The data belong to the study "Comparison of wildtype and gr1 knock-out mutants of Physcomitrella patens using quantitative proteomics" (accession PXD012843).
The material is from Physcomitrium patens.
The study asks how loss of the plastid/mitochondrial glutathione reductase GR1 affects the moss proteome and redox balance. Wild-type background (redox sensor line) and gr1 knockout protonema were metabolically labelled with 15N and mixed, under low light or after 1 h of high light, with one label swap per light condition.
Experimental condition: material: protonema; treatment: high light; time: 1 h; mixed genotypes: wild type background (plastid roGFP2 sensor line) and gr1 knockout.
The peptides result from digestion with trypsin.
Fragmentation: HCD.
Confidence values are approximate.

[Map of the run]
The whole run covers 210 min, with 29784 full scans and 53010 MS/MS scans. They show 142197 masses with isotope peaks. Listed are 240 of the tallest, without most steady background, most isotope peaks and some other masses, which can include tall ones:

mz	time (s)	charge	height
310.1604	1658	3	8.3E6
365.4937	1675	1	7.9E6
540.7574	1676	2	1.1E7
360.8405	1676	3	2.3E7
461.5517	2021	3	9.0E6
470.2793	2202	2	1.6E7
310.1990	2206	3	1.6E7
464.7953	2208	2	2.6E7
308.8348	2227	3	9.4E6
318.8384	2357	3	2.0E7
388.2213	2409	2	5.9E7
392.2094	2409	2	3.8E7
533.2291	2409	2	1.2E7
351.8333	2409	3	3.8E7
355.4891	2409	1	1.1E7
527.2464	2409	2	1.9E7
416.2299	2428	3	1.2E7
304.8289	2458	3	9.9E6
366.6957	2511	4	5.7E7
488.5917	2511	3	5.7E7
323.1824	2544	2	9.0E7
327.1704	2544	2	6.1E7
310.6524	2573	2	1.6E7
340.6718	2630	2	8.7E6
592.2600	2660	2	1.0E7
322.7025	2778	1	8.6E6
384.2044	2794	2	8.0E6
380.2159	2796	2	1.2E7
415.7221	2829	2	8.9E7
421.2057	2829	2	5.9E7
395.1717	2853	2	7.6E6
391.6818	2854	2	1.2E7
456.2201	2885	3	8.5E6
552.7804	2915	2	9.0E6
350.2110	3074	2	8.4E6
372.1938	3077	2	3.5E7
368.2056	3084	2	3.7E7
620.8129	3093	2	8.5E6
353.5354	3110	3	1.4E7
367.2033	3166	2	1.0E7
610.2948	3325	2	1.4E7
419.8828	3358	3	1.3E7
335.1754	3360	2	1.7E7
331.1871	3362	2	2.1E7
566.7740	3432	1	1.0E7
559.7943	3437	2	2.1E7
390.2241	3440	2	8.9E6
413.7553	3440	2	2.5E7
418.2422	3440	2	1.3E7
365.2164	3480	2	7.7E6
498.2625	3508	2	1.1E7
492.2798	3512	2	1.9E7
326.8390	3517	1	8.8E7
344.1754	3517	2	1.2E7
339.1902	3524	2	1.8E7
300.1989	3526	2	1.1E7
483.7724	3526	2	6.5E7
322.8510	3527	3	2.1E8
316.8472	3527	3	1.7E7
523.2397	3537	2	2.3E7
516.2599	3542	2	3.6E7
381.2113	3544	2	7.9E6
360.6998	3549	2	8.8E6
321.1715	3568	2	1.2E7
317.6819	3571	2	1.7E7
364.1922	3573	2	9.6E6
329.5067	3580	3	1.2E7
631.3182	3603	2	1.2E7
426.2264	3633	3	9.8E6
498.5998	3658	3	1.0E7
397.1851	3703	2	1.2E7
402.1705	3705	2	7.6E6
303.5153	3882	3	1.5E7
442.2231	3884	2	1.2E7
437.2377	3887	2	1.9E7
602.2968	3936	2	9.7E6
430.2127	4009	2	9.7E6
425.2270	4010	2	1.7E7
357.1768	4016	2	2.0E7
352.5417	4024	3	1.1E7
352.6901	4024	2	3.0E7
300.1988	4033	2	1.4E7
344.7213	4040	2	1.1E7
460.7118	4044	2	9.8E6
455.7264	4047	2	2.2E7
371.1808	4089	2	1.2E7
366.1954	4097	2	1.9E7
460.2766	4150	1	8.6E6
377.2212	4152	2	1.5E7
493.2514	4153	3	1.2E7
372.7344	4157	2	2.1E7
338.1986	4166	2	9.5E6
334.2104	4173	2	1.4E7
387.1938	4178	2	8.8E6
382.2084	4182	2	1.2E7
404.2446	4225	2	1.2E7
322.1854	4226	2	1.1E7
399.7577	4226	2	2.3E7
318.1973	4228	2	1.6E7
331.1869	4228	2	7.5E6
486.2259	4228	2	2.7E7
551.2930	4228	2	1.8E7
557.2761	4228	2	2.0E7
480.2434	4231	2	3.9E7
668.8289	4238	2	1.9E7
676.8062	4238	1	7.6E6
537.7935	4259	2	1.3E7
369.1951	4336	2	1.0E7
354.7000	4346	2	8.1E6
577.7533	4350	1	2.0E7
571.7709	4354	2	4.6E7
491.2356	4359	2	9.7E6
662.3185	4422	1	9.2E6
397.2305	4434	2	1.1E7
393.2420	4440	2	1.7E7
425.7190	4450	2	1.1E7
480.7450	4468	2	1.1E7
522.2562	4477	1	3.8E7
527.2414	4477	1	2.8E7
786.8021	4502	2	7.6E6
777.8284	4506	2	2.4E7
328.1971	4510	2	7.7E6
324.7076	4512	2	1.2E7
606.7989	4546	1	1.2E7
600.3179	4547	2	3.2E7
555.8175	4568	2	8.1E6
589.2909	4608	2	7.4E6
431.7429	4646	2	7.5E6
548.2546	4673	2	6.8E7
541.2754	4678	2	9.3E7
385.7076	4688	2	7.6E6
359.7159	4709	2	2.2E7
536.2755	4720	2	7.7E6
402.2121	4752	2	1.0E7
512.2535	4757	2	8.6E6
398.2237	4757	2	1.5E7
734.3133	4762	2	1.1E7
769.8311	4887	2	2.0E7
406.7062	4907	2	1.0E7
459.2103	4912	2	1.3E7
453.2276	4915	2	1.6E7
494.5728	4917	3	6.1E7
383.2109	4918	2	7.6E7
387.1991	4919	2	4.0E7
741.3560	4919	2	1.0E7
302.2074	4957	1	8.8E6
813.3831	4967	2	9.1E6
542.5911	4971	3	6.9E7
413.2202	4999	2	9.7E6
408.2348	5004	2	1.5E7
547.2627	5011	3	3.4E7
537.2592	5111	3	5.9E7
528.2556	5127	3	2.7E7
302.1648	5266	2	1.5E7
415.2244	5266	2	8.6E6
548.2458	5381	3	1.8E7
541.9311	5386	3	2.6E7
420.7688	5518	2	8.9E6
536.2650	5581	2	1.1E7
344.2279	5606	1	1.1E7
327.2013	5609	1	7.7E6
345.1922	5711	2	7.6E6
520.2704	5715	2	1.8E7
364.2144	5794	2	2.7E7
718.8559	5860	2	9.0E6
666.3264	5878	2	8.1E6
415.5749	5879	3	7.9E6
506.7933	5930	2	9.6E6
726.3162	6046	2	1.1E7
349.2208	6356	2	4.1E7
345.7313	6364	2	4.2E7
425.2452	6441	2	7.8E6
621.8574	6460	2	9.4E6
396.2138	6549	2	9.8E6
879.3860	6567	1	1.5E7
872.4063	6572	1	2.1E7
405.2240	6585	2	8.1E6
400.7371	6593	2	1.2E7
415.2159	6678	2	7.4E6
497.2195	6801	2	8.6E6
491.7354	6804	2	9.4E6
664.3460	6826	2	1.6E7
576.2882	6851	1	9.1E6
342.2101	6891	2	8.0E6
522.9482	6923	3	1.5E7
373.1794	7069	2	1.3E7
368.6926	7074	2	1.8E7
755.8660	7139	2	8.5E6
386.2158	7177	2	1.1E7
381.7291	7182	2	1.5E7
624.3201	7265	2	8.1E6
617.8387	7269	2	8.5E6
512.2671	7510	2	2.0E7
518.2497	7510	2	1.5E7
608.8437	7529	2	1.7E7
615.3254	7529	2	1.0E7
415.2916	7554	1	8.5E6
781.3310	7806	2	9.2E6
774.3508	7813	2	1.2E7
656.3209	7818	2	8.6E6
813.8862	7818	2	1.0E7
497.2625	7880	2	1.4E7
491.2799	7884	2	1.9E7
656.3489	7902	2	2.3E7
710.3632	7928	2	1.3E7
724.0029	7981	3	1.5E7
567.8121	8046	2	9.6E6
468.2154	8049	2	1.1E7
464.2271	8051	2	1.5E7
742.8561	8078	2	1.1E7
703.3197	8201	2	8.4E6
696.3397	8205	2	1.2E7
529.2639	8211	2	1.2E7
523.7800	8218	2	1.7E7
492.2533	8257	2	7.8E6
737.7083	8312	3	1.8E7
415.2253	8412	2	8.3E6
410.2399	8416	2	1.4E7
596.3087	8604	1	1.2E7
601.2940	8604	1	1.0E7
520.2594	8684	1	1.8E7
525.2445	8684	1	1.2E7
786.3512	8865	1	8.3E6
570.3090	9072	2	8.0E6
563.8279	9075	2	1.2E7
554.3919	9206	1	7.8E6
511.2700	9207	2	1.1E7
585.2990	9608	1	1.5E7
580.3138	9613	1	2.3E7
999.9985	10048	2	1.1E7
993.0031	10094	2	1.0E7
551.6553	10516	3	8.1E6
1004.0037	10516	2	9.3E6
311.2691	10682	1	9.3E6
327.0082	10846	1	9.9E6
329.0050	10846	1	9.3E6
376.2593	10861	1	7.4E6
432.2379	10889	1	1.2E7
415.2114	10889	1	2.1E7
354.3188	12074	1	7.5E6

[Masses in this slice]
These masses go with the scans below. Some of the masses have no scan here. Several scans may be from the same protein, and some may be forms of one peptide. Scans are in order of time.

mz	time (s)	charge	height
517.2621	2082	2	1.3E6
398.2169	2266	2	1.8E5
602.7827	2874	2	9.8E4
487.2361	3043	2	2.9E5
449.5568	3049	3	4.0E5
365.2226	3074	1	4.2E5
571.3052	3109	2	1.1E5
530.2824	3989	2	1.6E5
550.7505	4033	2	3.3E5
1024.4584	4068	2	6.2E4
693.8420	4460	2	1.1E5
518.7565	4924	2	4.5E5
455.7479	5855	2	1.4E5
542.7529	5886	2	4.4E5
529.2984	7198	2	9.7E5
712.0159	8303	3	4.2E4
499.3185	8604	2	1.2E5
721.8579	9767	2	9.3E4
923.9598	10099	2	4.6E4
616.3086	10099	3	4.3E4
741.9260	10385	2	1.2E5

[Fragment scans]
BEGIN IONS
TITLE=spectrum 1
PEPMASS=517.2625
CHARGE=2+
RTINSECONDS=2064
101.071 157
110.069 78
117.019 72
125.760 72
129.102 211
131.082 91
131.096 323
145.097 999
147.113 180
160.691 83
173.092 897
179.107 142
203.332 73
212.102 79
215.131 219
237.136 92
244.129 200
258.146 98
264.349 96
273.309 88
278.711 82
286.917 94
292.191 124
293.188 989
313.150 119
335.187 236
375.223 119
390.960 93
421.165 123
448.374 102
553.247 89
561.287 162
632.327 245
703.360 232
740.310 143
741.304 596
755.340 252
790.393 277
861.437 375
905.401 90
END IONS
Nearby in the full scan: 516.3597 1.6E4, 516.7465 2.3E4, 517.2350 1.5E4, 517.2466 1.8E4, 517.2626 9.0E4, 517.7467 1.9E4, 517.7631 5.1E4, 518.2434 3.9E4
Sequence: TAASAAGEVEK
Conf.: 99%
Assigned peaks: 129.102 (y1-H2O), 145.097 (a2), 147.113 (y1), 173.092 (b2), 244.129 (b3), 258.146 (y2-H2O), 313.150 (b4-H2O), 375.223 (y3), 561.287 (y5), 632.327 (y6), 703.360 (y7), 790.393 (y8), 861.437 (y9)

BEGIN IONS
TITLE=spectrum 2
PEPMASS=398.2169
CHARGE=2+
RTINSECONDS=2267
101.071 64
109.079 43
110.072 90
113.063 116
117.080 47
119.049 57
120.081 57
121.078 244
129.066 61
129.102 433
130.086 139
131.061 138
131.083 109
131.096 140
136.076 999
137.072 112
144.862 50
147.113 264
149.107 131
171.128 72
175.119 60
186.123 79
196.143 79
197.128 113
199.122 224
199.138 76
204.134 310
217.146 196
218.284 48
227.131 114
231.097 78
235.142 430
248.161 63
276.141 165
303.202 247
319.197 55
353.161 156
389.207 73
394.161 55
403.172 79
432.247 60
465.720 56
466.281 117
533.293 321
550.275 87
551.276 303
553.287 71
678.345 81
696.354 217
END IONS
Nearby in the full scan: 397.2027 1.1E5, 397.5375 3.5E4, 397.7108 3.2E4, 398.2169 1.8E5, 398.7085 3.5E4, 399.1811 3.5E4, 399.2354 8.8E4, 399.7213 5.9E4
Sequence: VYTEVGK
Conf.: 99%
Assigned peaks: 129.102 (y1-H2O), 130.086 (y1-NH3), 136.076 (imm. Y), 147.113 (y1), 186.123 (y2-H2O), 204.134 (y2), 231.097 (int. TE), 235.142 (a2), 303.202 (y3), 389.207 (p-H2O++), 394.161 (int. YTE), 432.247 (y4), 533.293 (y5), 678.345 (y6-H2O), 696.354 (y6)

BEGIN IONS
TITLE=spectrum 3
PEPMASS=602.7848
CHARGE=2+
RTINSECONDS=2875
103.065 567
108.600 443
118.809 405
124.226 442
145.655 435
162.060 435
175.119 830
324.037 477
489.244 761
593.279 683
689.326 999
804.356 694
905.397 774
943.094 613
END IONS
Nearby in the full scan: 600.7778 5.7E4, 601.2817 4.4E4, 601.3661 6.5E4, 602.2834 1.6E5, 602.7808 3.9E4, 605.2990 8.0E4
Sequence: QGLTDAEGEQR picked at isotope +1
Conf.: 99%
Assigned peaks: 175.119 (y1), 489.244 (y4), 593.279 (p-H2O++), 689.326 (y6), 804.356 (y7), 905.397 (y8)

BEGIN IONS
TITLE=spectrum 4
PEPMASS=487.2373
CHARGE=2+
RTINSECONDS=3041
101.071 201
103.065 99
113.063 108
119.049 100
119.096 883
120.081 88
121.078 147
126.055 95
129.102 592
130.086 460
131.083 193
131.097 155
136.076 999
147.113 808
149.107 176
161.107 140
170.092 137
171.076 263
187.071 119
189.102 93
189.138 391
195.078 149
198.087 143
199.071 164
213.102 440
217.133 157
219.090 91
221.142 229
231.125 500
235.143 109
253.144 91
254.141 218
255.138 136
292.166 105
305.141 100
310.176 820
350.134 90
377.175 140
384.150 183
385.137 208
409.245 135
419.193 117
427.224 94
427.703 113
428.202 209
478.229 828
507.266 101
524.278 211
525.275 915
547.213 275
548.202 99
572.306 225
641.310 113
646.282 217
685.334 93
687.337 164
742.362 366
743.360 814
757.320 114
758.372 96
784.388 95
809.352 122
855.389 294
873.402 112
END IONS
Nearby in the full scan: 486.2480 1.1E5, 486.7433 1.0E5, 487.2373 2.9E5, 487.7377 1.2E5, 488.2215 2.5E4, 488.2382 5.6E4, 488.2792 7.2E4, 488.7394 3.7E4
Sequence: QSADYVYK
Conf.: 99%
Assigned peaks: 101.071 (a1), 129.102 (y1-H2O), 130.086 (y1-NH3), 136.076 (imm. Y), 147.113 (y1), 198.087 (b2-H2O), 199.071 (b2-NH3), 292.166 (y2-H2O), 310.176 (y2), 350.134 (int. ADY), 384.150 (b4-H2O), 385.137 (b4-NH3), 409.245 (y3), 478.229 (p-H2O++), 547.213 (b5-H2O), 548.202 (b5-NH3), 572.306 (y4), 646.282 (b6-H2O), 687.337 (y5), 758.372 (y6), 809.352 (b7-H2O)

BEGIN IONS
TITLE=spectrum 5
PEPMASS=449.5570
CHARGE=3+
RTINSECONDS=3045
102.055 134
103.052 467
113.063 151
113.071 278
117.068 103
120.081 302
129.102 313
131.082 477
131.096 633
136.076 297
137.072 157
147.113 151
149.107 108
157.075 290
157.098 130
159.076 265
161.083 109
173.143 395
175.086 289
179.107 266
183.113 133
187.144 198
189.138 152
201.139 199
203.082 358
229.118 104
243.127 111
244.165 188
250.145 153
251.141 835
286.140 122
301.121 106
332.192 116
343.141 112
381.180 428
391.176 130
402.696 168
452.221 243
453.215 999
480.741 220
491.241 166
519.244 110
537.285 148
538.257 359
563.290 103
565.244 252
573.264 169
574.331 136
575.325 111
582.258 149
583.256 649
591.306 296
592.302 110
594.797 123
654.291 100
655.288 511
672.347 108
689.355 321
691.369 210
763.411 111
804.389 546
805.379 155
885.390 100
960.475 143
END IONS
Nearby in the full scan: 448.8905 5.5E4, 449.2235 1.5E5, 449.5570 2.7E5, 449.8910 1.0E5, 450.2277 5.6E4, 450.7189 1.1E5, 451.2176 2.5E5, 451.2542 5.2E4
Sequence: GTLDGVDDSSRPK
Conf.: 99%
Assigned peaks: 129.102 (y1-H2O), 131.082 (a2), 147.113 (y1), 159.076 (b2), 244.165 (y2), 286.140 (int. LDG), 402.696 (y7++), 480.741 (y9++), 538.257 (y10++), 574.331 (y5), 594.797 (y11++), 689.355 (y6), 804.389 (y7), 960.475 (y9)

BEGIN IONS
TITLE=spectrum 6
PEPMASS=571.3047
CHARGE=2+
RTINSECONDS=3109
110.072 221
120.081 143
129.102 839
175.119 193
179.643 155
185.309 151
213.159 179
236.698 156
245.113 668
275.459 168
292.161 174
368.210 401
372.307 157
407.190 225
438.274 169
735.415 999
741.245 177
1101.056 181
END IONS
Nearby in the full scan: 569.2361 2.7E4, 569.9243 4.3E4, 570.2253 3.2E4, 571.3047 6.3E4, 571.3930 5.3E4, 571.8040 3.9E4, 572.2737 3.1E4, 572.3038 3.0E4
Sequence: KYDPPAPPTR
Conf.: 90%
Assigned peaks: 175.119 (y1), 292.161 (b2), 368.210 (y7++), 407.190 (b3), 735.415 (y7)

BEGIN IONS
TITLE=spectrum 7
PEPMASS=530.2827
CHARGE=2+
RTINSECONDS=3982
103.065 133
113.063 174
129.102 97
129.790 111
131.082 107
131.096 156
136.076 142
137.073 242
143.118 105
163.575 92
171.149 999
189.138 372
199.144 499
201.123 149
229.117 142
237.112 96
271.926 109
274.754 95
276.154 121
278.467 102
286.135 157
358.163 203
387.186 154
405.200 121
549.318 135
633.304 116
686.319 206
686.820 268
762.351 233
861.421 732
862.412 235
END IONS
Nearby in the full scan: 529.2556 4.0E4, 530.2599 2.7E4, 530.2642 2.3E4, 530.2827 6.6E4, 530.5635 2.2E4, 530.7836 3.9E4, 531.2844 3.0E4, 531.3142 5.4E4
Sequence: VVVEEVEEK
Conf.: 99%
Assigned peaks: 129.102 (y1-H2O), 171.149 (a2), 199.144 (b2), 201.123 (int. VE-CO), 229.117 (int. VE), 276.154 (y2), 358.163 (int. VEE), 387.186 (y3-H2O), 405.200 (y3), 633.304 (y5), 762.351 (y6), 861.421 (y7)

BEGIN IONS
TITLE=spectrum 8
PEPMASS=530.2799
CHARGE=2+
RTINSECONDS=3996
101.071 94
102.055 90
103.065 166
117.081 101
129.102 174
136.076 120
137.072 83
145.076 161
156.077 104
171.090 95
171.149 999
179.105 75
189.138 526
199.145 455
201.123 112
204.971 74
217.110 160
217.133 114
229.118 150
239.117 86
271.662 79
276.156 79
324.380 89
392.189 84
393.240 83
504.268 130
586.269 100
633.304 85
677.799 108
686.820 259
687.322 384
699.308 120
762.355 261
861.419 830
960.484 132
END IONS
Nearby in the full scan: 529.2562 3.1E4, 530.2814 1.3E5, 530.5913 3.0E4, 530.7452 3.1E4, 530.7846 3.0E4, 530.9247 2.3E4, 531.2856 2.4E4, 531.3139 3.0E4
The same precursor as scan 7 and at about the same time. The peaks in common include that scan's b2, y2, y5, y6 and y7.
Sequence: VVVEEVEEK
Conf.: 99%
Assigned peaks: 102.055 (imm. E), 129.102 (y1-H2O), 171.149 (a2), 199.145 (b2), 201.123 (int. VE-CO), 229.118 (int. VE), 276.156 (y2), 504.268 (y4), 633.304 (y5), 762.355 (y6), 861.419 (y7), 960.484 (y8)

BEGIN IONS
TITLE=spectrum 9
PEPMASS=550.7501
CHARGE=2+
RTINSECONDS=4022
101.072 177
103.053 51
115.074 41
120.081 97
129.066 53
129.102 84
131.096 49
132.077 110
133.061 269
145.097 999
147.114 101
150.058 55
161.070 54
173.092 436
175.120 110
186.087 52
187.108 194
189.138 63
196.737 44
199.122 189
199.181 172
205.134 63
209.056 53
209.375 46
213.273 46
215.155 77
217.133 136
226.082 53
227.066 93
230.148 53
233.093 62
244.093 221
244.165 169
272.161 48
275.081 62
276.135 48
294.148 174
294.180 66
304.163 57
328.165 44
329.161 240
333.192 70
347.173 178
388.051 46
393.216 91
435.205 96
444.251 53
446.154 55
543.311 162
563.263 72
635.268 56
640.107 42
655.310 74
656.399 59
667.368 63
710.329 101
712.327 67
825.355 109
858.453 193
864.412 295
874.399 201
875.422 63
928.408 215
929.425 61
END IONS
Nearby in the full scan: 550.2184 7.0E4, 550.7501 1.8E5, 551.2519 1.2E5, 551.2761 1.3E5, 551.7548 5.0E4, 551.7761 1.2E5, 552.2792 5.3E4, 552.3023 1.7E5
Sequence: TAGDTFDVM(+15.99)K
Conf.: 98%
Assigned peaks: 120.081 (imm. F), 129.102 (y1-H2O), 145.097 (a2), 147.114 (y1), 173.092 (b2), 230.148 (y2-CH4SO), 276.135 (y2-H2O), 294.148 (y2), 328.165 (y5++), 393.216 (y3), 655.310 (y5), 864.412 (y8-CH4SO), 928.408 (y8)
Likely also present: DQSDIPTTPK, 2+, precursor 551.27. Ions: 244.093 (b2), 244.165 (y2), 446.154 (b4), 543.311 (y5), 656.399 (y6), 858.453 (y8)

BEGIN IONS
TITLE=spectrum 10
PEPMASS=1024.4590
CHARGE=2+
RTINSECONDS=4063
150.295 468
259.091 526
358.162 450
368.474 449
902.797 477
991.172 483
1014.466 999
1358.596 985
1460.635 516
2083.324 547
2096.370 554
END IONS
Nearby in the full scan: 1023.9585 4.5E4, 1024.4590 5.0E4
Sequence: EVEETTGSEAPAEGADEPTK picked at isotope +1
Conf.: 60%
Not ruled out: other (40%)
Assigned peaks: 358.162 (b3), 1014.466 (y10), 1358.596 (y14)

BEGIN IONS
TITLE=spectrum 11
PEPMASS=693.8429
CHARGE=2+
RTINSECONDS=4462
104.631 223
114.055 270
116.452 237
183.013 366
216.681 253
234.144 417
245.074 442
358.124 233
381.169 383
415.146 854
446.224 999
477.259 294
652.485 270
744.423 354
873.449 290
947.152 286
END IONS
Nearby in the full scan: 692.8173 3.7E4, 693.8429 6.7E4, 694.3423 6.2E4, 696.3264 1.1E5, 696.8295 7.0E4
Sequence: (+42.01)-ADEGVEVAKPDSK
Conf.: 99%
Assigned peaks: 114.055 (b1), 234.144 (y2), 245.074 (int. DE), 358.124 (b3), 415.146 (b4), 446.224 (y4), 744.423 (y7)

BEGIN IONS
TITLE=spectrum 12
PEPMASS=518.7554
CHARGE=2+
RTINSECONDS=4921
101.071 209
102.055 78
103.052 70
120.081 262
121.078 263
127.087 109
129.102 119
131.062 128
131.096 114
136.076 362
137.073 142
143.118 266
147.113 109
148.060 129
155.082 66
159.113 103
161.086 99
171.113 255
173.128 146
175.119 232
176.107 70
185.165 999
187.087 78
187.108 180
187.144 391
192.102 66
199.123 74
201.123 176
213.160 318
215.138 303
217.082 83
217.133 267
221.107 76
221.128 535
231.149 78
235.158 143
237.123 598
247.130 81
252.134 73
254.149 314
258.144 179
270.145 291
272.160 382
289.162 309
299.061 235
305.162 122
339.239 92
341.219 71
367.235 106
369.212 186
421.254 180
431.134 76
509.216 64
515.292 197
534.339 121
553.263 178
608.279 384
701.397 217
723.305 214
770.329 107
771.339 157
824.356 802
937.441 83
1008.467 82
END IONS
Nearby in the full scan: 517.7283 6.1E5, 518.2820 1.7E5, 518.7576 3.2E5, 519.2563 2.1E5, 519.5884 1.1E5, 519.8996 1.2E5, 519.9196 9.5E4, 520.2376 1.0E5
Sequence: VITDGFDGGR
Conf.: 99%
Assigned peaks: 120.081 (imm. F), 175.119 (y1), 185.165 (a2), 213.160 (b2), 289.162 (y3), 608.279 (y6), 723.305 (y7), 824.356 (y8), 937.441 (y9)

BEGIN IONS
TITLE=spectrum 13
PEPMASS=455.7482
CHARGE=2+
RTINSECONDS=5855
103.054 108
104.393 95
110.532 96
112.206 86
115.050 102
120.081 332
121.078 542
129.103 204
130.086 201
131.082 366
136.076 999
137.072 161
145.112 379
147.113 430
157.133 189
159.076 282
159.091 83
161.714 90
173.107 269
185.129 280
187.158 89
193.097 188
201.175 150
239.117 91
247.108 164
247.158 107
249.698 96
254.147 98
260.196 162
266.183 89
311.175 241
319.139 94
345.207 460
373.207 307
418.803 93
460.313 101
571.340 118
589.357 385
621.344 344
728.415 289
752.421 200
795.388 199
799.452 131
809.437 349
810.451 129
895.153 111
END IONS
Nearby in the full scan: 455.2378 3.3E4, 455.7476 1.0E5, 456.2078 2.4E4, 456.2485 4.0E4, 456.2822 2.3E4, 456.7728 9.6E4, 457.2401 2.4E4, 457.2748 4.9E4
Sequence: TGYESLLK
Conf.: 99%
Assigned peaks: 129.103 (y1-H2O), 130.086 (y1-NH3), 131.082 (a2), 136.076 (imm. Y), 147.113 (y1), 159.076 (b2), 260.196 (y2), 460.313 (y4), 571.340 (y5-H2O), 589.357 (y5), 752.421 (y6), 809.437 (y7)

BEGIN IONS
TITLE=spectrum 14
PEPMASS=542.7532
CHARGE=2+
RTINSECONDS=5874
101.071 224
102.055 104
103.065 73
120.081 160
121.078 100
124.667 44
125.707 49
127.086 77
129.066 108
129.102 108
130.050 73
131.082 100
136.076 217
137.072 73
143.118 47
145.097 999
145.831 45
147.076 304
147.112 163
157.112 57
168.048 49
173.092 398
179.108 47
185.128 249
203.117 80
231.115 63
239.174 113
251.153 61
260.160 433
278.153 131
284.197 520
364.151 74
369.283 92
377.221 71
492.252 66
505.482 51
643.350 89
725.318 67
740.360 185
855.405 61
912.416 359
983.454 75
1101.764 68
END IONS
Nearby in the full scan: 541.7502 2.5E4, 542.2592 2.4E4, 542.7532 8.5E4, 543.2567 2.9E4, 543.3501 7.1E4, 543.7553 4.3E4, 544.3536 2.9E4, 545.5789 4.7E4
Compared with scan 9, this peptide measures about 15.99 Da lighter. The peaks in common include scan 9's b2 and y1. Shifted by that mass: scan 9's y2 to 278.153, y3 to 377.221, y8 to 912.416.
Sequence: TAGDTFDVMK
Conf.: 99%
Assigned peaks: 101.071 (int. AG-CO), 120.081 (imm. F), 129.066 (int. AG), 129.102 (y1-H2O), 145.097 (a2), 147.112 (y1), 173.092 (b2), 231.115 (int. VM), 278.153 (y2), 364.151 (int. DTF), 377.221 (y3), 492.252 (y4), 740.360 (y6), 855.405 (y7), 912.416 (y8), 983.454 (y9)

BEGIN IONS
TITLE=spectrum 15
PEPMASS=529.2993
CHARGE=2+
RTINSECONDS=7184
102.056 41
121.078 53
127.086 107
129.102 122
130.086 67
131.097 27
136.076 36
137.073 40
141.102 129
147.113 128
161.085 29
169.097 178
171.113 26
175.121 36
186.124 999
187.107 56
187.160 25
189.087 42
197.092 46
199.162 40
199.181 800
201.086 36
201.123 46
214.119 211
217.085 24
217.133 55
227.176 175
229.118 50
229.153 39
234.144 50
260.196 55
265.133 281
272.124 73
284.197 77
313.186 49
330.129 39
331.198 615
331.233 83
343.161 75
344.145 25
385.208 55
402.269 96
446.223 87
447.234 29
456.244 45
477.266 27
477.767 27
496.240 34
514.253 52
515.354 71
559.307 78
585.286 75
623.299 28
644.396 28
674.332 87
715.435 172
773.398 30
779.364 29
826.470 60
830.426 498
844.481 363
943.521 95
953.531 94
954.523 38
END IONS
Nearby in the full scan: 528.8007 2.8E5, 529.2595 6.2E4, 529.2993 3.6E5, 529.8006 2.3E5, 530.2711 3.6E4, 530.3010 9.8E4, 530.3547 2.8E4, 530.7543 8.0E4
Sequence: NVEAEIAALK
Conf.: 99%
Assigned peaks: 102.056 (imm. E), 129.102 (y1-H2O), 130.086 (y1-NH3), 147.113 (y1), 186.124 (a2), 197.092 (b2-NH3), 214.119 (b2), 260.196 (y2), 330.129 (int. EAE), 331.233 (y3), 343.161 (b3), 385.208 (int. AEIA), 402.269 (y4), 515.354 (y5), 644.396 (y6), 715.435 (y7), 826.470 (y8-H2O), 844.481 (y8)
Likely also present: IIGVDIDPSK, 2+, precursor 528.80. Ions: 227.176 (b2), 234.144 (y2), 284.197 (b3), 331.198 (y3), 446.223 (y4), 559.307 (y5), 674.332 (y6), 830.426 (y8)

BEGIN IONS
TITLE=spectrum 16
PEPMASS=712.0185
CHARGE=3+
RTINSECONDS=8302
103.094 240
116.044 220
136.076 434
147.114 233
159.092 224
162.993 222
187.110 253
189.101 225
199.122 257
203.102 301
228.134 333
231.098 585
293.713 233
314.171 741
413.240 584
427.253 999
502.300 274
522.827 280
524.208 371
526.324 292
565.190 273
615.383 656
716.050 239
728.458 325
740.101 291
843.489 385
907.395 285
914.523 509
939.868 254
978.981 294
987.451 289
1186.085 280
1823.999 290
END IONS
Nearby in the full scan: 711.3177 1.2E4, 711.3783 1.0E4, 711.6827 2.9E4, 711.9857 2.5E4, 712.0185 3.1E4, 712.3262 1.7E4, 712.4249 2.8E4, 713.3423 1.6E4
Sequence: TEEKDEEADATADLLQNLK picked at isotope +1
Conf.: 90%
Assigned peaks: 147.114 (y1), 203.102 (a2), 231.098 (b2), 413.240 (y7-H2O++), 502.300 (y4), 524.208 (b9++), 615.383 (y5), 728.458 (y6), 843.489 (y7), 914.523 (y8)

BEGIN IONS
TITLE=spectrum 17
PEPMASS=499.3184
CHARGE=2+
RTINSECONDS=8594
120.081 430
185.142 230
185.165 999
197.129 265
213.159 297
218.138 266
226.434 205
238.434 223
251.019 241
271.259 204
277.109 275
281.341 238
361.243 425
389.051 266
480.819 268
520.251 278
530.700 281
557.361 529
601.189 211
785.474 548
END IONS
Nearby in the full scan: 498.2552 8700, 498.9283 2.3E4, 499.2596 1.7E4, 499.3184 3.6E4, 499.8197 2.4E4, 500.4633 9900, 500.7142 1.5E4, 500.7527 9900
Sequence: VLDLPVLTK
Conf.: 90%
Assigned peaks: 185.165 (a2), 197.129 (int. PV), 213.159 (b2), 361.243 (y3), 557.361 (y5), 785.474 (y7)

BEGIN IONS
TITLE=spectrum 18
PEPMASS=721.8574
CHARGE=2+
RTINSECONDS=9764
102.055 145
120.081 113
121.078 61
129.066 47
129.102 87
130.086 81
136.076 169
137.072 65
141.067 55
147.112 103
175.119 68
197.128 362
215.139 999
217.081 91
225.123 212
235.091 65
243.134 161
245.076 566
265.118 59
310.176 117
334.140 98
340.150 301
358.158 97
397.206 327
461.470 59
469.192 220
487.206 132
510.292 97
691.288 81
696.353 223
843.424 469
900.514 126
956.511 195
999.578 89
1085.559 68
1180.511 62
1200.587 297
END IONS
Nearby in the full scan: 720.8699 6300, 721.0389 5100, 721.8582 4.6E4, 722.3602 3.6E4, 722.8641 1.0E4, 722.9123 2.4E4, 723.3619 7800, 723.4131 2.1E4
Sequence: EIDEIFDAISYK
Conf.: 99%
Assigned peaks: 102.055 (a1), 120.081 (imm. F), 129.102 (y1-H2O), 130.086 (y1-NH3), 136.076 (imm. Y), 147.112 (y1), 215.139 (a2), 217.081 (int. DE-CO), 225.123 (b2-H2O), 243.134 (b2), 245.076 (int. DE), 310.176 (y2), 334.140 (int. FDA), 340.150 (b3-H2O), 358.158 (b3), 397.206 (y3), 469.192 (b4-H2O), 487.206 (b4), 510.292 (y4), 696.353 (y6), 843.424 (y7), 956.511 (y8), 1085.559 (y9), 1200.587 (y10)

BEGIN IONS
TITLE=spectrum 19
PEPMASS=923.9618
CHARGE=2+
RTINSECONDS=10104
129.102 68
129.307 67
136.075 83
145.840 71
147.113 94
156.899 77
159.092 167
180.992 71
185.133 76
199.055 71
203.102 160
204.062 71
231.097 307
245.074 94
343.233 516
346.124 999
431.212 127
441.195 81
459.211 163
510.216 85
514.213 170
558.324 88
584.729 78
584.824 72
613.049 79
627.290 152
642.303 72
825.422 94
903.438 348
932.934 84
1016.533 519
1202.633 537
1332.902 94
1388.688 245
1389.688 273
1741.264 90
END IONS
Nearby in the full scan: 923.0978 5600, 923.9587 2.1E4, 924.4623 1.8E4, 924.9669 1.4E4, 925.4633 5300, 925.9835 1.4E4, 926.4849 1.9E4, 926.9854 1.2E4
Sequence: TEDLWSVLSEESGAPVK
Conf.: 99%
Assigned peaks: 129.102 (y1-H2O), 147.113 (y1), 159.092 (imm. W), 203.102 (a2), 231.097 (b2), 245.074 (int. ED), 343.233 (y3), 346.124 (b3), 431.212 (a4), 441.195 (b4-H2O), 459.211 (b4), 558.324 (y6), 903.438 (y9), 1016.533 (y10), 1202.633 (y12), 1388.688 (y13), 1389.688 (y13 M+1)

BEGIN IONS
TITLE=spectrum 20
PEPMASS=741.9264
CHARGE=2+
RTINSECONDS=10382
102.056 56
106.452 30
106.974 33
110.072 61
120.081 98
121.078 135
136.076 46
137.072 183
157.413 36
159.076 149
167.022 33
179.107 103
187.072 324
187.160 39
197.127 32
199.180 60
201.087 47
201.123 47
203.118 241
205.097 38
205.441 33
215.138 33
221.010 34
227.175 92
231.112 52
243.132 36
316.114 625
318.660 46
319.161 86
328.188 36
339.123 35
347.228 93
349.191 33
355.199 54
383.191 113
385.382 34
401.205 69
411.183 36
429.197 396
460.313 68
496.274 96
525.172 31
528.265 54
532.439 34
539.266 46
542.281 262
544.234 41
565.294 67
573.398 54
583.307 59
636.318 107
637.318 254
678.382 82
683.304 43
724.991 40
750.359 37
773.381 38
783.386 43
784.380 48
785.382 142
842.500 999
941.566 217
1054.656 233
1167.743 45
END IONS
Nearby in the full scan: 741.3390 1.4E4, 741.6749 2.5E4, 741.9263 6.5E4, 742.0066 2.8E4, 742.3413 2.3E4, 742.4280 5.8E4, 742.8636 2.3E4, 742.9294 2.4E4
Sequence: DAEILVPGDIISIK
Conf.: 99%
Assigned peaks: 102.056 (imm. E), 159.076 (a2), 187.072 (b2), 197.127 (int. VP), 199.180 (int. IL-CO), 201.087 (int. AE), 201.123 (int. IS), 215.138 (int. EI-CO), 227.175 (int. IL), 243.132 (int. EI), 316.114 (b3), 347.228 (y3), 383.191 (int. PGDI), 401.205 (a4), 411.183 (b4-H2O), 429.197 (b4), 460.313 (y4), 496.274 (int. PGDII), 542.281 (b5), 573.398 (y5), 583.307 (int. PGDIIS), 842.500 (y8), 941.566 (y9), 1054.656 (y10), 1167.743 (y11)

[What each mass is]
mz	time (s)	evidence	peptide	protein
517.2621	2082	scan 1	TAASAAGEVEK	Rhodanese domain-containing protein (A0A2K1JG14)
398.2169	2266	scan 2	VYTEVGK	Aminopeptidase (A9TQY2)
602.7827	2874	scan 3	QGLTDAEGEQR picked at isotope +1	Plasma membrane ATPase (A0A2K1JL92)
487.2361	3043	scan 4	QSADYVYK	Rhodanese domain-containing protein (A0A2K1JG14)
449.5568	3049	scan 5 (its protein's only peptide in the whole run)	GTLDGVDDSSRPK	Uncharacterized protein (A0A2K1JVX9) (rests on one peptide)
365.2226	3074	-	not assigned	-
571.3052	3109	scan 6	KYDPPAPPTR	AAA+ ATPase domain-containing protein (A9REE1)
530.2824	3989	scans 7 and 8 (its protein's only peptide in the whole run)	VVVEEVEEK	Uncharacterized protein (A0A2K1L374) (rests on one peptide)
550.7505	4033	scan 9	TAGDTFDVM(+15.99)K	Rhodanese domain-containing protein (A0A2K1JG14)
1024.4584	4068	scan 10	EVEETTGSEAPAEGADEPTK picked at isotope +1 (uncertain)	RanBD1 domain-containing protein (A9TF05), if the peptide is right
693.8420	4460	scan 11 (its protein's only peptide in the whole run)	(+42.01)-ADEGVEVAKPDSK	Nascent polypeptide-associated complex subunit alpha-like UBA domain-containing protein (A9TLH0) (rests on one peptide)
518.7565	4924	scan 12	VITDGFDGGR	Rhodanese domain-containing protein (A0A2K1JG14)
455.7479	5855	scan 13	TGYESLLK	Aminopeptidase (A9TQY2)
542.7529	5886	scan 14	TAGDTFDVMK	Rhodanese domain-containing protein (A0A2K1JG14)
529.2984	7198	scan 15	NVEAEIAALK	Rhodanese domain-containing protein (A0A2K1JG14)
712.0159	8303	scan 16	TEEKDEEADATADLLQNLK picked at isotope +1	RanBD1 domain-containing protein (A9TF05)
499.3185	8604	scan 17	VLDLPVLTK	FAD-binding domain-containing protein (A0A2K1KTL8)
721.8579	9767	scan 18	EIDEIFDAISYK	Aminopeptidase (A9TQY2)
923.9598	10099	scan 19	TEDLWSVLSEESGAPVK	Aminopeptidase (A9TQY2)
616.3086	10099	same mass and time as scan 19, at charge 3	TEDLWSVLSEESGAPVK	Aminopeptidase (A9TQY2)
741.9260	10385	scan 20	DAEILVPGDIISIK	Plasma membrane ATPase (A0A2K1JL92)

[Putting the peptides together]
- Scans 1, 4, 9, 12, 14 and 15: 5 peptides of Rhodanese domain-containing protein (LOC112291749, A0A2K1JG14). These scans cover residues 102-111, 134-141, 174-184, 302-311 and 351-360 of its 398 residues.
- Scans 2, 13, 18 and 19: 4 peptides of Aminopeptidase (LOC112296078, A9TQY2). These scans cover residues 256-262, 415-426, 462-478 and 763-770 of its 918 residues.
- Scans 3 and 20: 2 peptides of Plasma membrane ATPase (LOC112290448, A0A2K1JL92). These scans cover residues 53-63 and 166-179 of its 973 residues.